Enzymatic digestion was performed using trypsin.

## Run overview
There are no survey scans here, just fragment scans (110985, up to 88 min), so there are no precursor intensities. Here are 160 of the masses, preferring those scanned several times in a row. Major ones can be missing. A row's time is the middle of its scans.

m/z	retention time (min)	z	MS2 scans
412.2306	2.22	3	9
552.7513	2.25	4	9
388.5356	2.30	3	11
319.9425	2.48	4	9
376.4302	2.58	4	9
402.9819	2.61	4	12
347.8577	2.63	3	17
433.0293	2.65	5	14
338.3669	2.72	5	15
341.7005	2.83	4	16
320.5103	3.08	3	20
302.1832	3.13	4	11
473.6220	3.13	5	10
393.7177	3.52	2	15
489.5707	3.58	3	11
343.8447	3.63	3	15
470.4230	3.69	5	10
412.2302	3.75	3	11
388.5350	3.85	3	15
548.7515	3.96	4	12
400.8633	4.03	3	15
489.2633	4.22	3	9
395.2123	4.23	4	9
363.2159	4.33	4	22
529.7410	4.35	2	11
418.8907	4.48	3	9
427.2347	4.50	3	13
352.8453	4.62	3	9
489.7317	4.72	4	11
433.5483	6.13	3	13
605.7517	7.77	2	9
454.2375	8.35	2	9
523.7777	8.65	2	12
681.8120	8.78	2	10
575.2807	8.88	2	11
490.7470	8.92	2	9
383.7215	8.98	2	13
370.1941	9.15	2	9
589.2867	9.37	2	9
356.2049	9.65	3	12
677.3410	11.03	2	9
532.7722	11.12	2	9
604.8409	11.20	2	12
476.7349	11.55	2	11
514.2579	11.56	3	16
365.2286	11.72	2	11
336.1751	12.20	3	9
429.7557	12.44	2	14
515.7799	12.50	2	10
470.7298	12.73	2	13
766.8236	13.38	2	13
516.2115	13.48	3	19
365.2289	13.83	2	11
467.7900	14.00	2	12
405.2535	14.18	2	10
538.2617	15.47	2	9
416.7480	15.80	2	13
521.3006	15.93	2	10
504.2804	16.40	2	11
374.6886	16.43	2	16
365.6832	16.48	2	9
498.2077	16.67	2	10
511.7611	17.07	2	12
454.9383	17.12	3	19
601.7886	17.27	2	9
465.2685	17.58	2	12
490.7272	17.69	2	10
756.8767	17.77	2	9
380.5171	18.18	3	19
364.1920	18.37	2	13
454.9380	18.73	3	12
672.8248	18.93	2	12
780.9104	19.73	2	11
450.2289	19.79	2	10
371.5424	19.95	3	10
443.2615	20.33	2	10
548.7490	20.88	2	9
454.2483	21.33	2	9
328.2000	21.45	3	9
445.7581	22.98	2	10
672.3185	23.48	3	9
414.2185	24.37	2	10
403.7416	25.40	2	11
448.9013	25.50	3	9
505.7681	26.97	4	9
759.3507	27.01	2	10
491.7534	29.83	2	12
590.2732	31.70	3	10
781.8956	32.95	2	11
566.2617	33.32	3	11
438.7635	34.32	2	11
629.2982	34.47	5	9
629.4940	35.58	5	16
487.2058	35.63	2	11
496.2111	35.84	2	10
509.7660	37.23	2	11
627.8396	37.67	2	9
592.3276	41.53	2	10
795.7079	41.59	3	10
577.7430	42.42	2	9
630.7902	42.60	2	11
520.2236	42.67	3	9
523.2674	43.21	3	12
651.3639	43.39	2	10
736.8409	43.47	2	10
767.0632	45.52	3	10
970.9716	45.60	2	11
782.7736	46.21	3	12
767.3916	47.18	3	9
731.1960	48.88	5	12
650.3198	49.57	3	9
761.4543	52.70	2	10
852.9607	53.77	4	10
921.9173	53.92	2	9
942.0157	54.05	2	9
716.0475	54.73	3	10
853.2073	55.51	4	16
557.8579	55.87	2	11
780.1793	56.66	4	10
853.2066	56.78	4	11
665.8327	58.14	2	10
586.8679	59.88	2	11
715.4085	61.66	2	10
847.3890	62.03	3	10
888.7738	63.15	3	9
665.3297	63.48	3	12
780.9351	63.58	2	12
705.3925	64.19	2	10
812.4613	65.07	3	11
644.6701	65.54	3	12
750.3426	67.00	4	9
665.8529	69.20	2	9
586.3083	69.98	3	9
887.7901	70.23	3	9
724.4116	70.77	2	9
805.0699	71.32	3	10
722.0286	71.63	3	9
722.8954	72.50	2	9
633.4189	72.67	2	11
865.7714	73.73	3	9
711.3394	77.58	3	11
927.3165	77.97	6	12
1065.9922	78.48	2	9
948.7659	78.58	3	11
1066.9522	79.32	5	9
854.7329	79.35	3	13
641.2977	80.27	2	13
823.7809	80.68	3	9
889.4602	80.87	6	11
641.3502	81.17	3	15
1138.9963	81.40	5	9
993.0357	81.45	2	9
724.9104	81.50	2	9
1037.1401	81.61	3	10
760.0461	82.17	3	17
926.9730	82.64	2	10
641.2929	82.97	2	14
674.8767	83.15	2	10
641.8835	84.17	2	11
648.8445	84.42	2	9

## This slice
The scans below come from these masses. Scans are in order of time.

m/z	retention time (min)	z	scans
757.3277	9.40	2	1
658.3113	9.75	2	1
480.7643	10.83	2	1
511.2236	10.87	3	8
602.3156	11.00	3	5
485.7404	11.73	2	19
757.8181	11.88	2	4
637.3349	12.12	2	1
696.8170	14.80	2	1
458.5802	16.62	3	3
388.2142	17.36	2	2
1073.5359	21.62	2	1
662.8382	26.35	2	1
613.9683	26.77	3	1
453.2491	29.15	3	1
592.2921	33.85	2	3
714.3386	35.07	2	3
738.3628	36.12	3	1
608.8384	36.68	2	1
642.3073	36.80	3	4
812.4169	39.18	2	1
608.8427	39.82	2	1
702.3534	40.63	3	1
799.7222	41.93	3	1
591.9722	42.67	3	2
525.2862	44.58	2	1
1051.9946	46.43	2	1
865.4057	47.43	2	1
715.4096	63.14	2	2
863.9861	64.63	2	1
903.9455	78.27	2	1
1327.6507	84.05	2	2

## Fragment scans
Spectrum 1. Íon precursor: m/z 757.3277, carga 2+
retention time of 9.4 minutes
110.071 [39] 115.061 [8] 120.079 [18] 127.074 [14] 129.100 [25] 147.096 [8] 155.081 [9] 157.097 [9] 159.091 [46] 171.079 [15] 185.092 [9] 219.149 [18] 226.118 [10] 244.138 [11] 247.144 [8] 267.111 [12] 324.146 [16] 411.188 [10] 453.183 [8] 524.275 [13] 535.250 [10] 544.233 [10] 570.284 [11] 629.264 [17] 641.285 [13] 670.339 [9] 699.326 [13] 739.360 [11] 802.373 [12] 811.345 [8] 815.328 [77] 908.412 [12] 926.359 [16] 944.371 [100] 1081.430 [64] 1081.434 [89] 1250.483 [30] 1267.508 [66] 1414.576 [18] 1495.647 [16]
Sequences that fit:
* VFWHEGENGED[Dehydrated]GR (0.65)
* VFWHEGENGE[Dehydrated]DGR (0.20)
* other (0.15)
Positional isomers that this scan does not fully resolve.
Assigned peaks (best match): H immonium at 110.071, F immonium at 120.079, W immonium at 159.091, a2 at 219.149, b2 at 247.144, internal HE at 267.111, internal WH at 324.146, b4 at 570.284, y6 at 629.264, b5 at 699.326, y8 at 815.328, y9-H2O at 926.359, y9 at 944.371, y10 at 1081.430, y11-NH3 at 1250.483, y11 at 1267.508, y12 at 1414.576

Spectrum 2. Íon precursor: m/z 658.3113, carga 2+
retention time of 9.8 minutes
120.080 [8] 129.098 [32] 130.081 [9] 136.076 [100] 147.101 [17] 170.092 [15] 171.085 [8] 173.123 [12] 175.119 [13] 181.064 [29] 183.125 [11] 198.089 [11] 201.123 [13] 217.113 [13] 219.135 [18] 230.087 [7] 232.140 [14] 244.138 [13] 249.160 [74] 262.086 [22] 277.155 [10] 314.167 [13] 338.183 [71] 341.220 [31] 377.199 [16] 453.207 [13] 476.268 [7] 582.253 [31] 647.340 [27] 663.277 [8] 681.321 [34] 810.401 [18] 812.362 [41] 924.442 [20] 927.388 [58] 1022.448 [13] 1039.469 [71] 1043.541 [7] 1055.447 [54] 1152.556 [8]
Sequences that fit:
* YIDNYGNVTEK (0.99)
Assigned peaks: Y immonium at 136.076, a2 at 249.160, b2 at 277.155, y3 at 377.199, y4 at 476.268, y6 at 647.340, y7 at 810.401, y8 at 924.442, b9-H2O at 1022.448, y9 at 1039.469, y10 at 1152.556

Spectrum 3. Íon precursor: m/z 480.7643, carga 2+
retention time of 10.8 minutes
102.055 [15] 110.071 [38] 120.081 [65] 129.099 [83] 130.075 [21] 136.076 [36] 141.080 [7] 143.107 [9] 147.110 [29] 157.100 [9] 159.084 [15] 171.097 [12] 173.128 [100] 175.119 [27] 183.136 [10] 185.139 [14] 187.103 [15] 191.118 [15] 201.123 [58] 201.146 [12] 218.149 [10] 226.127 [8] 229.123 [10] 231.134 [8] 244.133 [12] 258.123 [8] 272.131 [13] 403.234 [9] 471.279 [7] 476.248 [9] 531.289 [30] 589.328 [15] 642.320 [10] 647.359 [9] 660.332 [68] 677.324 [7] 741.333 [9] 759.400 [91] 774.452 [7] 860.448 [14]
Sequences that fit:
* SLVEQVER via the M+1 peak (0.99)
Assigned peaks: E immonium at 102.055, a2 at 173.128, y1 at 175.119, b2 at 201.123, y3 at 403.234, y4 at 531.289, y5-H2O at 642.320, y5 at 660.332, y6 at 759.400

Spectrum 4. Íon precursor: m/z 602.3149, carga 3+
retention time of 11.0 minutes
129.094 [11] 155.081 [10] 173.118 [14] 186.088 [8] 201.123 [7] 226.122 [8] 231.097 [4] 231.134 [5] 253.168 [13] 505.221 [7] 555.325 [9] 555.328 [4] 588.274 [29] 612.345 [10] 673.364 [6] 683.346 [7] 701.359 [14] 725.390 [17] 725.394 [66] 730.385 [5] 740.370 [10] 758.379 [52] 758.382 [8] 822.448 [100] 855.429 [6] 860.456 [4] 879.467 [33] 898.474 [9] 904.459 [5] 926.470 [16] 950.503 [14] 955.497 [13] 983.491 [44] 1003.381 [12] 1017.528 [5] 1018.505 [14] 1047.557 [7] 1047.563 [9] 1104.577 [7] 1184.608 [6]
Sequences that fit:
* RGSTGEIGPAGPP[Oxidation]GPP[Oxidation]GLR (0.70)
* other (0.30)
Assigned peaks: internal GP at 155.081, y3++ at 173.118, y5 at 555.325, b6 at 588.274, y6 at 612.345, a7 at 673.364, b7-H2O at 683.346, b7 at 701.359, y7 at 725.394, a8 at 730.385, b8-H2O at 740.370, b8 at 758.379, y8 at 822.448, b9 at 855.429, y9 at 879.467, a10 at 898.474, b10 at 926.470, y10 at 950.503, a11 at 955.497, b11 at 983.491, y11 at 1047.557, y12 at 1104.577

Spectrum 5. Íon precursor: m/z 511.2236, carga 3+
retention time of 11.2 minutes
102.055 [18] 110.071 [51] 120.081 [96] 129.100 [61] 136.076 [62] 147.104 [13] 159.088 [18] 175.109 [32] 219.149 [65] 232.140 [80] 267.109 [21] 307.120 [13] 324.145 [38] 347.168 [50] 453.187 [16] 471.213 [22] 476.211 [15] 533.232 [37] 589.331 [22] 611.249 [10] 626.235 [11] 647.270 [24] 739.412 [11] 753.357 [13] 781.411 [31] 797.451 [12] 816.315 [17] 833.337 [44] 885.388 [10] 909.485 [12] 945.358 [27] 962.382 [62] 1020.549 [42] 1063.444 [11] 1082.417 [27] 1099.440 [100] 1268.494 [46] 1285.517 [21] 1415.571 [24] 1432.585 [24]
Sequences that fit:
* VFWHEGENGEDGR (0.99)
Assigned peaks: E immonium at 102.055, H immonium at 110.071, F immonium at 120.081, a2 at 219.149, y2 at 232.140, internal HE at 267.109, internal WH at 324.145, y3 at 347.168, internal WHE at 453.187, internal FWH at 471.213, y4 at 476.211, y5 at 533.232, y6 at 647.270, y8-NH3 at 816.315, y8 at 833.337, b7 at 885.388, y9-NH3 at 945.358, y9 at 962.382, y10-NH3 at 1082.417, y10 at 1099.440, y11-NH3 at 1268.494, y11 at 1285.517, y12-NH3 at 1415.571, y12 at 1432.585

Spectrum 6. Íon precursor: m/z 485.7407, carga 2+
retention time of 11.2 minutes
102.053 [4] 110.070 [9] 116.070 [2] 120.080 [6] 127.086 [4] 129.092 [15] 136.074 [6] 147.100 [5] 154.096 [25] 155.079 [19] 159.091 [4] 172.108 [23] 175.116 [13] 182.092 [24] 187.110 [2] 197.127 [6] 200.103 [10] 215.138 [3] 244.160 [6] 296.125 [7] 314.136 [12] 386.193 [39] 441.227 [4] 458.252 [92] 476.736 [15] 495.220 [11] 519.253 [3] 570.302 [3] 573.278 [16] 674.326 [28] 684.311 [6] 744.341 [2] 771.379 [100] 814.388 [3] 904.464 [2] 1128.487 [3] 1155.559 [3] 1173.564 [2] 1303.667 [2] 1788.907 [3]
Sequences that fit: unknown

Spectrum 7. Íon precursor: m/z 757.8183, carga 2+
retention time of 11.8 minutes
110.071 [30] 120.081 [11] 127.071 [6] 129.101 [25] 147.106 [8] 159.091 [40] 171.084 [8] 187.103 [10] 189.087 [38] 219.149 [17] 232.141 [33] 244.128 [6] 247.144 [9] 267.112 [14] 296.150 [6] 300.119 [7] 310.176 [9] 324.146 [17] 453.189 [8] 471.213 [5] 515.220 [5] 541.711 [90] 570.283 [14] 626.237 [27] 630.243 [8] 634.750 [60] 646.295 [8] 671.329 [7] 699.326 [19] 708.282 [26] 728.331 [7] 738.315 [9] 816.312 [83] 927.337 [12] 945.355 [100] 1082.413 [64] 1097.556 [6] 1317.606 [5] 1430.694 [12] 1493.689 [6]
Relative to scan 5, this peptide measures about 17.03 Da lighter. Shared peaks include that scan's y2. Shifted by that mass: scan 5's y6 to 630.243, y8 to 816.312, y9 to 945.355, y10 to 1082.413.
Sequences that fit:
* VFWHEGEN[Ammonia-loss]GEDGR (0.70)
* other (0.30)
Assigned peaks: H immonium at 110.071, F immonium at 120.081, W immonium at 159.091, a2 at 219.149, y2 at 232.141, b2 at 247.144, internal WH-CO at 296.150, internal WH at 324.146, internal WHE at 453.189, internal FWH at 471.213, y5-H2O at 515.220, y10++ at 541.711, b4 at 570.283, y11-NH3++ at 626.237, y6 at 630.243, y11++ at 634.750, a5 at 671.329, b5 at 699.326, y12++ at 708.282, y8 at 816.312, y9-H2O at 927.337, y9 at 945.355, y10 at 1082.413

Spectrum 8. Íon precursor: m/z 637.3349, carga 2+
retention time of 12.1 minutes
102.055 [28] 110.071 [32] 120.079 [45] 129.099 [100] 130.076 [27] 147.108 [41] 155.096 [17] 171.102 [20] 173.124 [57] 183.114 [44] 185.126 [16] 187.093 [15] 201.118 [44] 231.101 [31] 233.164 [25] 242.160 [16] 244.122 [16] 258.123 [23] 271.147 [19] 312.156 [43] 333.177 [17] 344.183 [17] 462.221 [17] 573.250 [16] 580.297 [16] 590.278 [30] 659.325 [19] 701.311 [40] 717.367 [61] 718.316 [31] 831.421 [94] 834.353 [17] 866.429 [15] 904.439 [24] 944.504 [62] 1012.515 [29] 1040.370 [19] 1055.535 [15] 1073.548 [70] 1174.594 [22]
Sequences that fit:
* VTELLQQEGEK (0.99)
Assigned peaks: E immonium at 102.055, b2-H2O at 183.114, b3-H2O at 312.156, y3 at 333.177, internal TEL at 344.183, y4 at 462.221, y5-NH3 at 573.250, y5 at 590.278, y6-NH3 at 701.311, y7 at 831.421, y8 at 944.504, y9-H2O at 1055.535, y9 at 1073.548, y10 at 1174.594

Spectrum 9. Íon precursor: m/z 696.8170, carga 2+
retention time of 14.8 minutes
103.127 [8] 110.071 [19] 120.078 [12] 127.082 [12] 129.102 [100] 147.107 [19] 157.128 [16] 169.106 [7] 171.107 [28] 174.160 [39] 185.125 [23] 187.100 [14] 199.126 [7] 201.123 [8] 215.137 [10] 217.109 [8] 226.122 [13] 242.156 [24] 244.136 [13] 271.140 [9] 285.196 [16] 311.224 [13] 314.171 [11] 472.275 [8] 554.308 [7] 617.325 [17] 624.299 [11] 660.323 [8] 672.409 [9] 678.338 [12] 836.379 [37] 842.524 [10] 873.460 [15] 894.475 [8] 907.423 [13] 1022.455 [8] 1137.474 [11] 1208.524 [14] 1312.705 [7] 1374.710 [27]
Sequences that fit:
* IAADDAPDFDNTK (0.99)
Assigned peaks: F immonium at 120.078, y1-H2O at 129.102, b2 at 185.125, y5 at 624.299, y7 at 836.379, y8 at 907.423, y9 at 1022.455, y10 at 1137.474, y11 at 1208.524

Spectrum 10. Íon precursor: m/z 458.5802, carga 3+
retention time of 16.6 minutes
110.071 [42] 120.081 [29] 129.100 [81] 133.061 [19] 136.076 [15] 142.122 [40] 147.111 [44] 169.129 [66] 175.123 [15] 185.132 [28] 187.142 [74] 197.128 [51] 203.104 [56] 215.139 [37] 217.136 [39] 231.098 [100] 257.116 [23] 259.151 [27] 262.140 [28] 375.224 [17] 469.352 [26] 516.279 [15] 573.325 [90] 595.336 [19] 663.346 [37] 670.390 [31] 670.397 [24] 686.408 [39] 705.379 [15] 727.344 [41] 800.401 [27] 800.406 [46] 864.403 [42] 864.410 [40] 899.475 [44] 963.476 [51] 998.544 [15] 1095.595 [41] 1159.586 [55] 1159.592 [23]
Sequences that fit:
* ITPVVHFTM[Oxidation]GGAK (0.90)
Assigned peaks: H immonium at 110.071, F immonium at 120.081, y1-H2O at 129.100, y1 at 147.111, a2 at 187.142, b2-H2O at 197.128, b2 at 215.139, y6-CH4SO at 516.279, y7-CH4SO at 663.346, y7 at 727.344, y8-CH4SO at 800.406, y8 at 864.403, y9-CH4SO at 899.475, y9 at 963.476, y10-CH4SO at 998.544, y11-CH4SO at 1095.595, y11 at 1159.592

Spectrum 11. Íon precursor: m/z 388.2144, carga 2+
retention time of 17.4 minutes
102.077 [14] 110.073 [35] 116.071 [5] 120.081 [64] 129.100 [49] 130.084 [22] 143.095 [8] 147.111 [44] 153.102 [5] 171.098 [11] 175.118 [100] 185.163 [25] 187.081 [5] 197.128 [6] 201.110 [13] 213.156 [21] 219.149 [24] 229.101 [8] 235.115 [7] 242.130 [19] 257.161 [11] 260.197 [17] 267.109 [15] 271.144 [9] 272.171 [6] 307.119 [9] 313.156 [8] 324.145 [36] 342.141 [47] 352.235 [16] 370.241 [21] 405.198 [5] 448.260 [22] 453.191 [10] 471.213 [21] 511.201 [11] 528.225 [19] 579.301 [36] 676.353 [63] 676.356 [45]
Sequences that fit:
* VPMMGIK (0.98)
Assigned peaks: y1 at 147.111, b2 at 197.128, y2 at 260.197, y4 at 448.260, y5 at 579.301, y6 at 676.353

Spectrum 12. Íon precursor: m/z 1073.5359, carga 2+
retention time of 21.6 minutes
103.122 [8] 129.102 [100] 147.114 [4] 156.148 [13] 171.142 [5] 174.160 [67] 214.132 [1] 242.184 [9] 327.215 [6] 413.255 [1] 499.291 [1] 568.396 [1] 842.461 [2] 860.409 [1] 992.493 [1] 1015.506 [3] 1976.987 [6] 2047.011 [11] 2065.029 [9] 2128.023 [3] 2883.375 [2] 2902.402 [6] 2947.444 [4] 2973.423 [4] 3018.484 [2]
Sequences that fit: unidentified

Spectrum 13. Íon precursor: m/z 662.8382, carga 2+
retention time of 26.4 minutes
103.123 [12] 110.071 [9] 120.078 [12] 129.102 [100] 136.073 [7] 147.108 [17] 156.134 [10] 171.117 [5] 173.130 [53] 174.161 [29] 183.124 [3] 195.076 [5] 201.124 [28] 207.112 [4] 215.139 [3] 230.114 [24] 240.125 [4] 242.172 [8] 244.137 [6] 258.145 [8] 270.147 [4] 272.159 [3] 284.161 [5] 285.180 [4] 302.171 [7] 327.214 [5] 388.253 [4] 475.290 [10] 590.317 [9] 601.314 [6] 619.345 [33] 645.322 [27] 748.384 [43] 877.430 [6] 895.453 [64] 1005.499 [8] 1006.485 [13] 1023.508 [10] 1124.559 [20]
Sequences that fit:
* SLTQFSADSLQK (0.99)
Assigned peaks: F immonium at 120.078, y1-H2O at 129.102, a2 at 173.130, b2 at 201.124, internal LT at 215.139, internal TQ at 230.114, y2-NH3 at 258.145, b3-H2O at 284.161, b3 at 302.171, y3 at 388.253, y4 at 475.290, y5 at 590.317, y7 at 748.384, y8-H2O at 877.430, y8 at 895.453, y9-H2O at 1005.499, y9-NH3 at 1006.485, y9 at 1023.508, y10 at 1124.559

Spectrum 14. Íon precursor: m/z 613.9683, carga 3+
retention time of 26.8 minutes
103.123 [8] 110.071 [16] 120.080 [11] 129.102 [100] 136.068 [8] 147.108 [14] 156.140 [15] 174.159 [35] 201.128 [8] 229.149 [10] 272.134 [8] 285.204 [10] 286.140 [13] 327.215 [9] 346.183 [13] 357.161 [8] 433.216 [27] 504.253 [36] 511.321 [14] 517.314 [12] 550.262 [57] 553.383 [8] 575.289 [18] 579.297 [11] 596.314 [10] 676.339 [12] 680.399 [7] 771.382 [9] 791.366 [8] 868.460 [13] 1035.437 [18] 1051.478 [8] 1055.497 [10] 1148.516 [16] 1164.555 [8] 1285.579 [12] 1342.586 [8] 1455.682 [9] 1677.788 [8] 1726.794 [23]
Sequences that fit:
* IGDVLGHLDEDTAASGGGR (0.99)
Assigned peaks: H immonium at 110.071, y3-NH3 at 272.134, b3 at 286.140, y4 at 346.183, y5 at 433.216, y6 at 504.253, y7 at 575.289, y8 at 676.339, y9 at 791.366, y11 at 1035.437, y12 at 1148.516, b11 at 1164.555, y13 at 1285.579, y15 at 1455.682, y18 at 1726.794

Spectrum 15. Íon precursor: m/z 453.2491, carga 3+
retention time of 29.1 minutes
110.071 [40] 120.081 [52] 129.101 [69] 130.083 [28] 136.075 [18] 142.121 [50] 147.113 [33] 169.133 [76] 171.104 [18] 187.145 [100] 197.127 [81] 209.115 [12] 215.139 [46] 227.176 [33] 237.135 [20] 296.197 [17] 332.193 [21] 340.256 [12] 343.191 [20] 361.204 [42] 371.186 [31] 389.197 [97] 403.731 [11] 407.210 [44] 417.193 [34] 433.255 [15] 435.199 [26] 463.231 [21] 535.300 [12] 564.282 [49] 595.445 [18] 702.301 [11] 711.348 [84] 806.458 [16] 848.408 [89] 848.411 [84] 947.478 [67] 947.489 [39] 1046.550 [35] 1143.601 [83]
Against scan 10, this peptide measures about 15.99 Da lighter. The peaks in common include that scan's b2 and y1. Shifted by that mass: scan 10's y7 to 711.348, y8 to 848.408, y9 to 947.478, y11 to 1143.601.
Sequences that fit:
* ITPVVHFTMGGAK (0.99)
Assigned peaks: H immonium at 110.071, F immonium at 120.081, y1-H2O at 129.101, y1 at 147.113, a2 at 187.145, b2-H2O at 197.127, b2 at 215.139, internal VH at 237.135, internal PVV at 296.197, y4 at 332.193, internal PVVH at 433.255, y5 at 463.231, y6 at 564.282, y7 at 711.348, y8 at 848.408, y9 at 947.478, y10 at 1046.550, y11 at 1143.601

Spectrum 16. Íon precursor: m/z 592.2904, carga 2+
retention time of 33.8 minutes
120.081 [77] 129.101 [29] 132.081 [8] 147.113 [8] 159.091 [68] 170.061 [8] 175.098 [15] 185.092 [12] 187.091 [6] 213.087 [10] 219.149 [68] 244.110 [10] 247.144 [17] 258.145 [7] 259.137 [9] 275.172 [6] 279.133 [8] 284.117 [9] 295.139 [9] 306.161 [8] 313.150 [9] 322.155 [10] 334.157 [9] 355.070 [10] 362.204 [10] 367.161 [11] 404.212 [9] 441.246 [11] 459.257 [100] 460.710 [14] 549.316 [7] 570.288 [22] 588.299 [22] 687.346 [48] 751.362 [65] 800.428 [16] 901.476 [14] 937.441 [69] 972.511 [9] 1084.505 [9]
Sequences that fit:
* VFWYEPSQK (0.99)
Assigned peaks: F immonium at 120.081, y1-H2O at 129.101, y1 at 147.113, W immonium at 159.091, internal PS at 185.092, a2 at 219.149, b2 at 247.144, y2-NH3 at 258.145, y2 at 275.172, internal PSQ-H2O at 295.139, internal FW-CO at 306.161, internal PSQ at 313.150, internal FW at 334.157, y3 at 362.204, y4-H2O at 441.246, y4 at 459.257, y7-NH3++ at 460.710, y5-H2O at 570.288, y5 at 588.299, y6 at 751.362, y7 at 937.441, y8 at 1084.505
Probable second peptide in the scan: DPATLPWGAEK [z=2] - b2 at 213.087, y4 at 404.212, y6 at 687.346, y7 at 800.428, y8 at 901.476, y9 at 972.511

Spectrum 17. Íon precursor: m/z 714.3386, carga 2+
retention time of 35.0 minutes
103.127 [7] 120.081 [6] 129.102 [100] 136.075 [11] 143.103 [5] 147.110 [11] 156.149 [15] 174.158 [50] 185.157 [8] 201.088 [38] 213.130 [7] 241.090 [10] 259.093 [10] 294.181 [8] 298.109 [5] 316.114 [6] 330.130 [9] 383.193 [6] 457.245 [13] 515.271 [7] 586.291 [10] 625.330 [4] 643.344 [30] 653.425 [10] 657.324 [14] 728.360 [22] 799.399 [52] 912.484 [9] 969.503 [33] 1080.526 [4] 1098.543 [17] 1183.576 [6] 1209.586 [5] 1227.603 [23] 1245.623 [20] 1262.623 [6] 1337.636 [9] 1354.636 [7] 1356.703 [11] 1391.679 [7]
Sequences that fit:
* AEEEGIAAAEYFK (0.99)
Assigned peaks: F immonium at 120.081, y1-H2O at 129.102, Y immonium at 136.075, y1 at 147.110, b2 at 201.088, internal EE at 259.093, y2 at 294.181, internal EEG at 316.114, b3 at 330.130, y3 at 457.245, y4 at 586.291, y5 at 657.324, y6 at 728.360, y7 at 799.399, y8 at 912.484, y9 at 969.503, y10-H2O at 1080.526, y10 at 1098.543, y11-H2O at 1209.586

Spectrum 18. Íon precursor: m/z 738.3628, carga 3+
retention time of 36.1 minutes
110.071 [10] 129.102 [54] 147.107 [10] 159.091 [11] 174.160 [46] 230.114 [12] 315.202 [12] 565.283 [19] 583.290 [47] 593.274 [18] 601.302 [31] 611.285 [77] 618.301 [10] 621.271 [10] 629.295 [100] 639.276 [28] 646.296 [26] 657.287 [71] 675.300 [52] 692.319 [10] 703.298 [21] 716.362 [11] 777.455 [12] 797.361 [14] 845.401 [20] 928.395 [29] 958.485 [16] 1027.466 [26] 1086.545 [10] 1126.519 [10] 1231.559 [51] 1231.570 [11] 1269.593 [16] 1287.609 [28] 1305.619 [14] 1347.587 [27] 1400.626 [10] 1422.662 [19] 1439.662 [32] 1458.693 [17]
Sequences that fit:
* VFHPSDNMVVQIENADTPAK via the M+1 peak (0.90)
Assigned peaks: H immonium at 110.071, y1-H2O at 129.102, y3 at 315.202, y7 at 716.362, b7 at 797.361, y8 at 845.401, b8 at 928.395, y9 at 958.485, b9 at 1027.466, y10 at 1086.545

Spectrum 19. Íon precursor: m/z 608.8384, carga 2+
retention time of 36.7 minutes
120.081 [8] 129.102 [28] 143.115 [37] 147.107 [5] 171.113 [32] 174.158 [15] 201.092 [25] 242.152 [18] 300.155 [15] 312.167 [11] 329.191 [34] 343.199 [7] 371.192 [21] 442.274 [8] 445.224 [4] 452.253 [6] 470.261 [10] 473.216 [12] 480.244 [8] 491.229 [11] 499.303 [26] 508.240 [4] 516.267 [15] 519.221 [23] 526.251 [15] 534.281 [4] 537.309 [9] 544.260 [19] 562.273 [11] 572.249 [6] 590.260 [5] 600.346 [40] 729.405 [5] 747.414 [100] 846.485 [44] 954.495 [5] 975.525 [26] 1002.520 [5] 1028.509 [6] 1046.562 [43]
Sequences that fit:
* AVAEVFTGIPGR (0.99)
Assigned peaks: F immonium at 120.081, b2 at 171.113, b3 at 242.152, internal VAE at 300.155, y3-NH3 at 312.167, y3 at 329.191, a4 at 343.199, b4 at 371.192, y4 at 442.274, b5-H2O at 452.253, b5 at 470.261, y5 at 499.303, y6 at 600.346, y7-H2O at 729.405, y7 at 747.414, y8 at 846.485, y9 at 975.525, y10 at 1046.562

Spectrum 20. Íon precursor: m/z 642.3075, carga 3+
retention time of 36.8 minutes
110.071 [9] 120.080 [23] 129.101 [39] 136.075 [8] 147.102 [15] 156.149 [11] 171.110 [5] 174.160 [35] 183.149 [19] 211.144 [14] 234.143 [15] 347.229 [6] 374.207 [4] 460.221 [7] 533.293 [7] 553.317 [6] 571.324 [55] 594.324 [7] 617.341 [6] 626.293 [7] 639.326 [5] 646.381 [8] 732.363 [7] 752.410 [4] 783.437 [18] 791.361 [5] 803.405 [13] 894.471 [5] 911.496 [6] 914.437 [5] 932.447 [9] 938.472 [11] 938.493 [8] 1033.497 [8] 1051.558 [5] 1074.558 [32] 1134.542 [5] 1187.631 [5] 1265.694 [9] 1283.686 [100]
Sequences that fit:
* TPFNPSFTTEADFHVSK (0.99)
Assigned peaks: H immonium at 110.071, F immonium at 120.080, y1-H2O at 129.101, a2 at 171.110, y2 at 234.143, b4 at 460.221, y5 at 617.341, b6-H2O at 626.293, y6 at 732.363, b7 at 791.361, y7 at 803.405, y8-H2O at 914.437, y8 at 932.447, y9 at 1033.497, y10 at 1134.542

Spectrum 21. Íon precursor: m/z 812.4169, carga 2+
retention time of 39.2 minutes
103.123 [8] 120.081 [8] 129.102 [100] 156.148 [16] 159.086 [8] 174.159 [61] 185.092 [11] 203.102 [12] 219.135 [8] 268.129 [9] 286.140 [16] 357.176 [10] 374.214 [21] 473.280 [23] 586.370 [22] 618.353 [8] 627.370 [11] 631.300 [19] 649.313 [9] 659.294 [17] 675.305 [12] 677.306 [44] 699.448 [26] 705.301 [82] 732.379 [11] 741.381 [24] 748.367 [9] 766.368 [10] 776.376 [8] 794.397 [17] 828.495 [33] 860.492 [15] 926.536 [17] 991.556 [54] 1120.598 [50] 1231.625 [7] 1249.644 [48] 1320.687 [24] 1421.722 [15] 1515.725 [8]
Sequences that fit:
* TTTAEEYELLVAQR (0.99)
Assigned peaks: b2-H2O at 185.092, b2 at 203.102, b3-H2O at 286.140, b4-H2O at 357.176, y3 at 374.214, y4 at 473.280, y5 at 586.370, y6 at 699.448, y7 at 828.495, y8 at 991.556, y9 at 1120.598, y10-H2O at 1231.625, y10 at 1249.644, y11 at 1320.687, y12 at 1421.722

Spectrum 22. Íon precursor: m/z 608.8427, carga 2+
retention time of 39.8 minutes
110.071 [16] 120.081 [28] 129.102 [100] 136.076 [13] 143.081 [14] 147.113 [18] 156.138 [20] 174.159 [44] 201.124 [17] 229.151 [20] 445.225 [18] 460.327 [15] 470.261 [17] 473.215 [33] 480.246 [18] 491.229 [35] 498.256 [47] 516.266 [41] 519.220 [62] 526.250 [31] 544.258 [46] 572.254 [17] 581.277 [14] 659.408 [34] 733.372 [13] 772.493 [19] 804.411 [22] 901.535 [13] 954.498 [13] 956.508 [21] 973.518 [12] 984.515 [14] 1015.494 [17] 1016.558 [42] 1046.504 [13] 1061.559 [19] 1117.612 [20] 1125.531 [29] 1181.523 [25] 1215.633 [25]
Sequences that fit:
* VTDELAQSLLK (0.99)
Assigned peaks: y1-H2O at 129.102, y1 at 147.113, b2 at 201.124, y6 at 659.408, y7 at 772.493, y8 at 901.535, y9 at 1016.558, y10 at 1117.612

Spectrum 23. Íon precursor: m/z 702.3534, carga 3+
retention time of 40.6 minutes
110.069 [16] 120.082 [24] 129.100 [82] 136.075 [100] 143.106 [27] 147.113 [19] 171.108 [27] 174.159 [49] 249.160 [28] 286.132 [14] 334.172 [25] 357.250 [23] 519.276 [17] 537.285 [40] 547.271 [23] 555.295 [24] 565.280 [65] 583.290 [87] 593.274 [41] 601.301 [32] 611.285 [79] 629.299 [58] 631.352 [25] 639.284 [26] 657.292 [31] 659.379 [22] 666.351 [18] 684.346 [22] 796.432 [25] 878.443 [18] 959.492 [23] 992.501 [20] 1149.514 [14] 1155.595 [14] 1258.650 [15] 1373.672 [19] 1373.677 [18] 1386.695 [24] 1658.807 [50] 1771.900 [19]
Sequences that fit:
* VAYIGDIDGELYHSSQPLK (0.99)
Assigned peaks: H immonium at 110.069, Y immonium at 136.075, y1 at 147.113, b3 at 334.172, y3 at 357.250, b6-H2O at 601.301, y6 at 659.379, y7 at 796.432, y8 at 959.492, y11 at 1258.650, y12 at 1373.672, y15 at 1658.807, y16 at 1771.900

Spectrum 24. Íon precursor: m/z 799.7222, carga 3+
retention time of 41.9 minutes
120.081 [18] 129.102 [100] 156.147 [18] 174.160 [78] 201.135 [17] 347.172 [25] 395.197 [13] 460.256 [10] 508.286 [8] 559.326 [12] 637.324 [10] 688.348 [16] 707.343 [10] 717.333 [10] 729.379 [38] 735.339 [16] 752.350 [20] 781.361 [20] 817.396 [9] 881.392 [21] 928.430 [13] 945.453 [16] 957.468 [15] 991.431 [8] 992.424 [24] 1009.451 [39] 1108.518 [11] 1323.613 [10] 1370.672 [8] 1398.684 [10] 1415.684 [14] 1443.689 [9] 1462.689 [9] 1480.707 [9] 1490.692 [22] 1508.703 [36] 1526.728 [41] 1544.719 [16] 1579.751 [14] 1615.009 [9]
Sequences that fit:
* FAQLVEDATVNTVQEDEIM[Oxidation]TK (0.99)
Assigned peaks: F immonium at 120.081, y1-H2O at 129.102, b3 at 347.172, y3 at 395.197, b4 at 460.256, y4 at 508.286, b5 at 559.326, y5 at 637.324, y6-CH4SO at 688.348, y6 at 752.350, y7-CH4SO at 817.396, y7 at 881.392, y8-CH4SO at 945.453, b9-H2O at 957.468, y8-NH3 at 992.424, y8 at 1009.451, y9 at 1108.518, y11 at 1323.613

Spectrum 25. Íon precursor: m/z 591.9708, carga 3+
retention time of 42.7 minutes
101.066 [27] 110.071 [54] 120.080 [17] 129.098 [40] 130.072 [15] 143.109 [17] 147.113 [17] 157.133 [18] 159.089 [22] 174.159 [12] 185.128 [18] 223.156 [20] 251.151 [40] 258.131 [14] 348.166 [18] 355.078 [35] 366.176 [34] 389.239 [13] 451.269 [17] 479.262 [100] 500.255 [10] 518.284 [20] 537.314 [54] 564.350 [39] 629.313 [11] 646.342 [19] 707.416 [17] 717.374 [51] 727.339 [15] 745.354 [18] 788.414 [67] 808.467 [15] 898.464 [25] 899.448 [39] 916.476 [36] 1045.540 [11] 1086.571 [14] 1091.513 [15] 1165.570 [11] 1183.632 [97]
Sequences that fit:
* IASTWEGIQAAQELEK (0.99)
Assigned peaks: y1 at 147.113, a2 at 157.133, W immonium at 159.089, b2 at 185.128, y3 at 389.239, y4 at 518.284, y5-NH3 at 629.313, y5 at 646.342, y6 at 717.374, b7-H2O at 727.339, b7 at 745.354, y7 at 788.414, y8-H2O at 898.464, y8-NH3 at 899.448, y8 at 916.476, y10 at 1086.571

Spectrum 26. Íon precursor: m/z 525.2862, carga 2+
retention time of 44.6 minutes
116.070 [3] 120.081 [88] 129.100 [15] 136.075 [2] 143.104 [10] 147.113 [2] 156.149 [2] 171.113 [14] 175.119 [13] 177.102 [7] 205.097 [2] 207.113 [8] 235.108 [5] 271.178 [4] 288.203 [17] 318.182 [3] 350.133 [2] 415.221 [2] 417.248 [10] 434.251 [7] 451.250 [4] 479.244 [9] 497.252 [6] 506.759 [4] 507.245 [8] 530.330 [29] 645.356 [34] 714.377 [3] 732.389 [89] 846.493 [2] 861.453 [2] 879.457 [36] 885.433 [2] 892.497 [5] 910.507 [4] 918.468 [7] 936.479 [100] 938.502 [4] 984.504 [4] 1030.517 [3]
Sequences that fit:
* LGFSDIELR (0.99)
Assigned peaks: F immonium at 120.081, b2 at 171.113, y1 at 175.119, internal GF-CO at 177.102, internal GF at 205.097, internal FS-CO at 207.113, internal FS at 235.108, y2-NH3 at 271.178, y2 at 288.203, b3 at 318.182, internal FSD at 350.133, y3 at 417.248, y4 at 530.330, y5 at 645.356, y6-H2O at 714.377, y6 at 732.389, y7-H2O at 861.453, y7 at 879.457, y8-H2O at 918.468, y8 at 936.479

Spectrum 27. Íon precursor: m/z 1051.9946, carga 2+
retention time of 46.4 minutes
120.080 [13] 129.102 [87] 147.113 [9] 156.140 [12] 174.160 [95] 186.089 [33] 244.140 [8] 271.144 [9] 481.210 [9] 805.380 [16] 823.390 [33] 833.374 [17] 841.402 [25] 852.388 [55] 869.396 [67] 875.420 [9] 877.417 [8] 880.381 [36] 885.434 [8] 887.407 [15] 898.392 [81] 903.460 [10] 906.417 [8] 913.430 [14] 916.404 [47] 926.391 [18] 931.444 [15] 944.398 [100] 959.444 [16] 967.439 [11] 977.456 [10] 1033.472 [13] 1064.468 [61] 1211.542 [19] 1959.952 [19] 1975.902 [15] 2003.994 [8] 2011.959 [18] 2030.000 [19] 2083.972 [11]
Sequences that fit: no confident match

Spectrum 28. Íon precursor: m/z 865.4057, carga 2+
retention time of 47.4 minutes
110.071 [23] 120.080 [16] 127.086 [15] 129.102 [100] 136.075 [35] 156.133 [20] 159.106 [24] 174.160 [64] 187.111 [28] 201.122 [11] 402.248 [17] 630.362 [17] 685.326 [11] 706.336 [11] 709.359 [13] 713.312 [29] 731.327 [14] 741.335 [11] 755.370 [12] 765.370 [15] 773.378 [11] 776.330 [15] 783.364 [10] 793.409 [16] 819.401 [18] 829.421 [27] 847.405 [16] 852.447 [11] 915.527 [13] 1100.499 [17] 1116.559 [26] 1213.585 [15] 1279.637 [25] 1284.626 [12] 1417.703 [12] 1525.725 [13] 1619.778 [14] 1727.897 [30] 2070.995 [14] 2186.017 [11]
Sequences that fit:
* SVEEALNSEEEFFAK via the M+1 peak (0.80)
* other (0.20)
Assigned peaks: F immonium at 120.080, y1-H2O at 129.102, b2 at 187.111, y2-NH3 at 201.122, y9 at 1100.499, y10 at 1213.585, y11 at 1284.626

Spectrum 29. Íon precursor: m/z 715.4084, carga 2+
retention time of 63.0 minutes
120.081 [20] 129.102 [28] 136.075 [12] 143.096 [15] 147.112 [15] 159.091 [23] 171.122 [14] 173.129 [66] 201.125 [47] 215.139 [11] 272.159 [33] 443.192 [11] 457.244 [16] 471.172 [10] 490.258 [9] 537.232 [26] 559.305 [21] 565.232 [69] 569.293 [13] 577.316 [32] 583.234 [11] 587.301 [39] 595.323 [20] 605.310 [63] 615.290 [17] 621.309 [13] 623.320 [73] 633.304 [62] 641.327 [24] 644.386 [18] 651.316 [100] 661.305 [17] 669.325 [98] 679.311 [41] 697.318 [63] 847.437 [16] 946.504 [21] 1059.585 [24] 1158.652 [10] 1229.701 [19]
Sequences that fit:
* TVAVLVNYIYFK (0.99)
Assigned peaks: F immonium at 120.081, y1-H2O at 129.102, Y immonium at 136.075, y1 at 147.112, a2 at 173.129, b2 at 201.125, b3 at 272.159, y3 at 457.244, y6 at 847.437, y7 at 946.504, y8 at 1059.585, y9 at 1158.652, y10 at 1229.701

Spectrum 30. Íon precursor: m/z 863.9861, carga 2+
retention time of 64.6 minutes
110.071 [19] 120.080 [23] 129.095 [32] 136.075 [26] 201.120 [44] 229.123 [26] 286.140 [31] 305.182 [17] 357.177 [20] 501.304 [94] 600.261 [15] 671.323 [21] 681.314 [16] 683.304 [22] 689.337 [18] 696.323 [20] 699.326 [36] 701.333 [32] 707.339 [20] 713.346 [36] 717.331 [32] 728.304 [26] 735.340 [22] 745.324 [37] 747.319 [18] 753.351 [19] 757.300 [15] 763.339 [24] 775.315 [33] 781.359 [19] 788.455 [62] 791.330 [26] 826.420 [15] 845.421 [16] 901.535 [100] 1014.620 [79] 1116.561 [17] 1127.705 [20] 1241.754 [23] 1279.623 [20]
Sequences that fit:
* DIGAENLIISSLPVGTK (0.99)
Assigned peaks: b3 at 286.140, y3 at 305.182, b4 at 357.177, y5 at 501.304, b6 at 600.261, b7-NH3 at 696.323, b7 at 713.346, y8 at 788.455, y9 at 901.535, y10 at 1014.620, y11 at 1127.705, y12 at 1241.754

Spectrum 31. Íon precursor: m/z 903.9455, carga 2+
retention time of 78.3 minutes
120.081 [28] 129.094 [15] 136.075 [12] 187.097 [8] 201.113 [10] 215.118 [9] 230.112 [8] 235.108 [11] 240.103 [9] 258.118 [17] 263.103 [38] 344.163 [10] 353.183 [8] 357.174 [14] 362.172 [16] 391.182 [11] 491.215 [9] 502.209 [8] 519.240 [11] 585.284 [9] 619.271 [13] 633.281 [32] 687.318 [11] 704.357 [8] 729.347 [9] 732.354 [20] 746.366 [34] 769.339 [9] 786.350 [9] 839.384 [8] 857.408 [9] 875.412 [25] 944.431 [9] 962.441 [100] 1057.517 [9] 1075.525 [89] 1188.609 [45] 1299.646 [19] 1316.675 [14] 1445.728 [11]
Sequences that fit:
* FDVEQLLSELNQDEK (0.99)
Assigned peaks: F immonium at 120.081, a2 at 235.108, b2 at 263.103, b3-H2O at 344.163, internal VEQ at 357.174, b3 at 362.172, y3 at 391.182, b4 at 491.215, y4-NH3 at 502.209, y4 at 519.240, b5 at 619.271, y5 at 633.281, a6 at 704.357, y6-NH3 at 729.347, b6 at 732.354, y6 at 746.366, y7-H2O at 857.408, y7 at 875.412, y8-H2O at 944.431, y8 at 962.441, y9-H2O at 1057.517, y9 at 1075.525, y10 at 1188.609, y11-NH3 at 1299.646, y11 at 1316.675

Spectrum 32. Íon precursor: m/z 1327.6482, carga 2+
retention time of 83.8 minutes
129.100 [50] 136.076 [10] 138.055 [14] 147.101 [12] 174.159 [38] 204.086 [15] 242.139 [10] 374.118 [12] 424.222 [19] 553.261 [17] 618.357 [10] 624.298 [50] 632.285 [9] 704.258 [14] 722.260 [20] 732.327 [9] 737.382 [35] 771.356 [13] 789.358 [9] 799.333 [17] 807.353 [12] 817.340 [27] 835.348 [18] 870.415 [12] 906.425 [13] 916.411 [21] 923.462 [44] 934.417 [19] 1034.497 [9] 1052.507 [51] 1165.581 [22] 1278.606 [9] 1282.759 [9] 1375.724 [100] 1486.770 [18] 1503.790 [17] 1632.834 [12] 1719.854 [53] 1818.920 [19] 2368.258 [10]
Sequences that fit:
* TTGAEM[Oxidation]DLVSEQPLIEWLAENYK via the M+1 peak (0.90)
Assigned peaks: y1-H2O at 129.100, Y immonium at 136.076, y3 at 424.222, y4 at 553.261, y5 at 624.298, b7-H2O at 704.258, b7 at 722.260, y6 at 737.382, b8-CH4SO at 771.356, a8 at 807.353, b8-H2O at 817.340, b8 at 835.348, b9-CH4SO at 870.415, a9 at 906.425, b9-H2O at 916.411, y7 at 923.462, b9 at 934.417, y8-H2O at 1034.497, y8 at 1052.507, y9 at 1165.581, y11 at 1375.724, y12-NH3 at 1486.770, y12 at 1503.790, y13 at 1632.834, y14 at 1719.854, y15 at 1818.920

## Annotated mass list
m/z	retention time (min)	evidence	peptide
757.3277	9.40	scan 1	VFWHEGENGED[Dehydrated]GR (site uncertain)
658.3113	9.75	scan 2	YIDNYGNVTEK
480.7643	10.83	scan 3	SLVEQVER via the M+1 peak
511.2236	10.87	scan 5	VFWHEGENGEDGR
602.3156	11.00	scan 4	RGSTGEIGPAGPP[Oxidation]GPP[Oxidation]GLR (uncertain)
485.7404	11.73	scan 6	unassigned
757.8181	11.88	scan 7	VFWHEGEN[Ammonia-loss]GEDGR (uncertain)
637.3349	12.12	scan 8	VTELLQQEGEK
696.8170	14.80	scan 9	IAADDAPDFDNTK
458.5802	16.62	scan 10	ITPVVHFTM[Oxidation]GGAK
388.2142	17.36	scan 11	VPMMGIK
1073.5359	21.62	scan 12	unassigned
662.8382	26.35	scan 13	SLTQFSADSLQK
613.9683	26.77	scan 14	IGDVLGHLDEDTAASGGGR
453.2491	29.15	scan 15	ITPVVHFTMGGAK
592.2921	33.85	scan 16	VFWYEPSQK
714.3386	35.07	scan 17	AEEEGIAAAEYFK
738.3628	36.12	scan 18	VFHPSDNMVVQIENADTPAK via the M+1 peak
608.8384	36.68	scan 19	AVAEVFTGIPGR
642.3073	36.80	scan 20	TPFNPSFTTEADFHVSK
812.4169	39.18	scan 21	TTTAEEYELLVAQR
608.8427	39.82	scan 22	VTDELAQSLLK
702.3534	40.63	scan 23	VAYIGDIDGELYHSSQPLK
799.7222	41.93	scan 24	FAQLVEDATVNTVQEDEIM[Oxidation]TK
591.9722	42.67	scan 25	IASTWEGIQAAQELEK
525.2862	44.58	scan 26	LGFSDIELR
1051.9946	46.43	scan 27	unassigned
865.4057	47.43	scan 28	SVEEALNSEEEFFAK via the M+1 peak (uncertain)
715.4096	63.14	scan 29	TVAVLVNYIYFK
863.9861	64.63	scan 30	DIGAENLIISSLPVGTK
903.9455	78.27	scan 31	FDVEQLLSELNQDEK
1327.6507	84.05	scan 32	TTGAEM[Oxidation]DLVSEQPLIEWLAENYK via the M+1 peak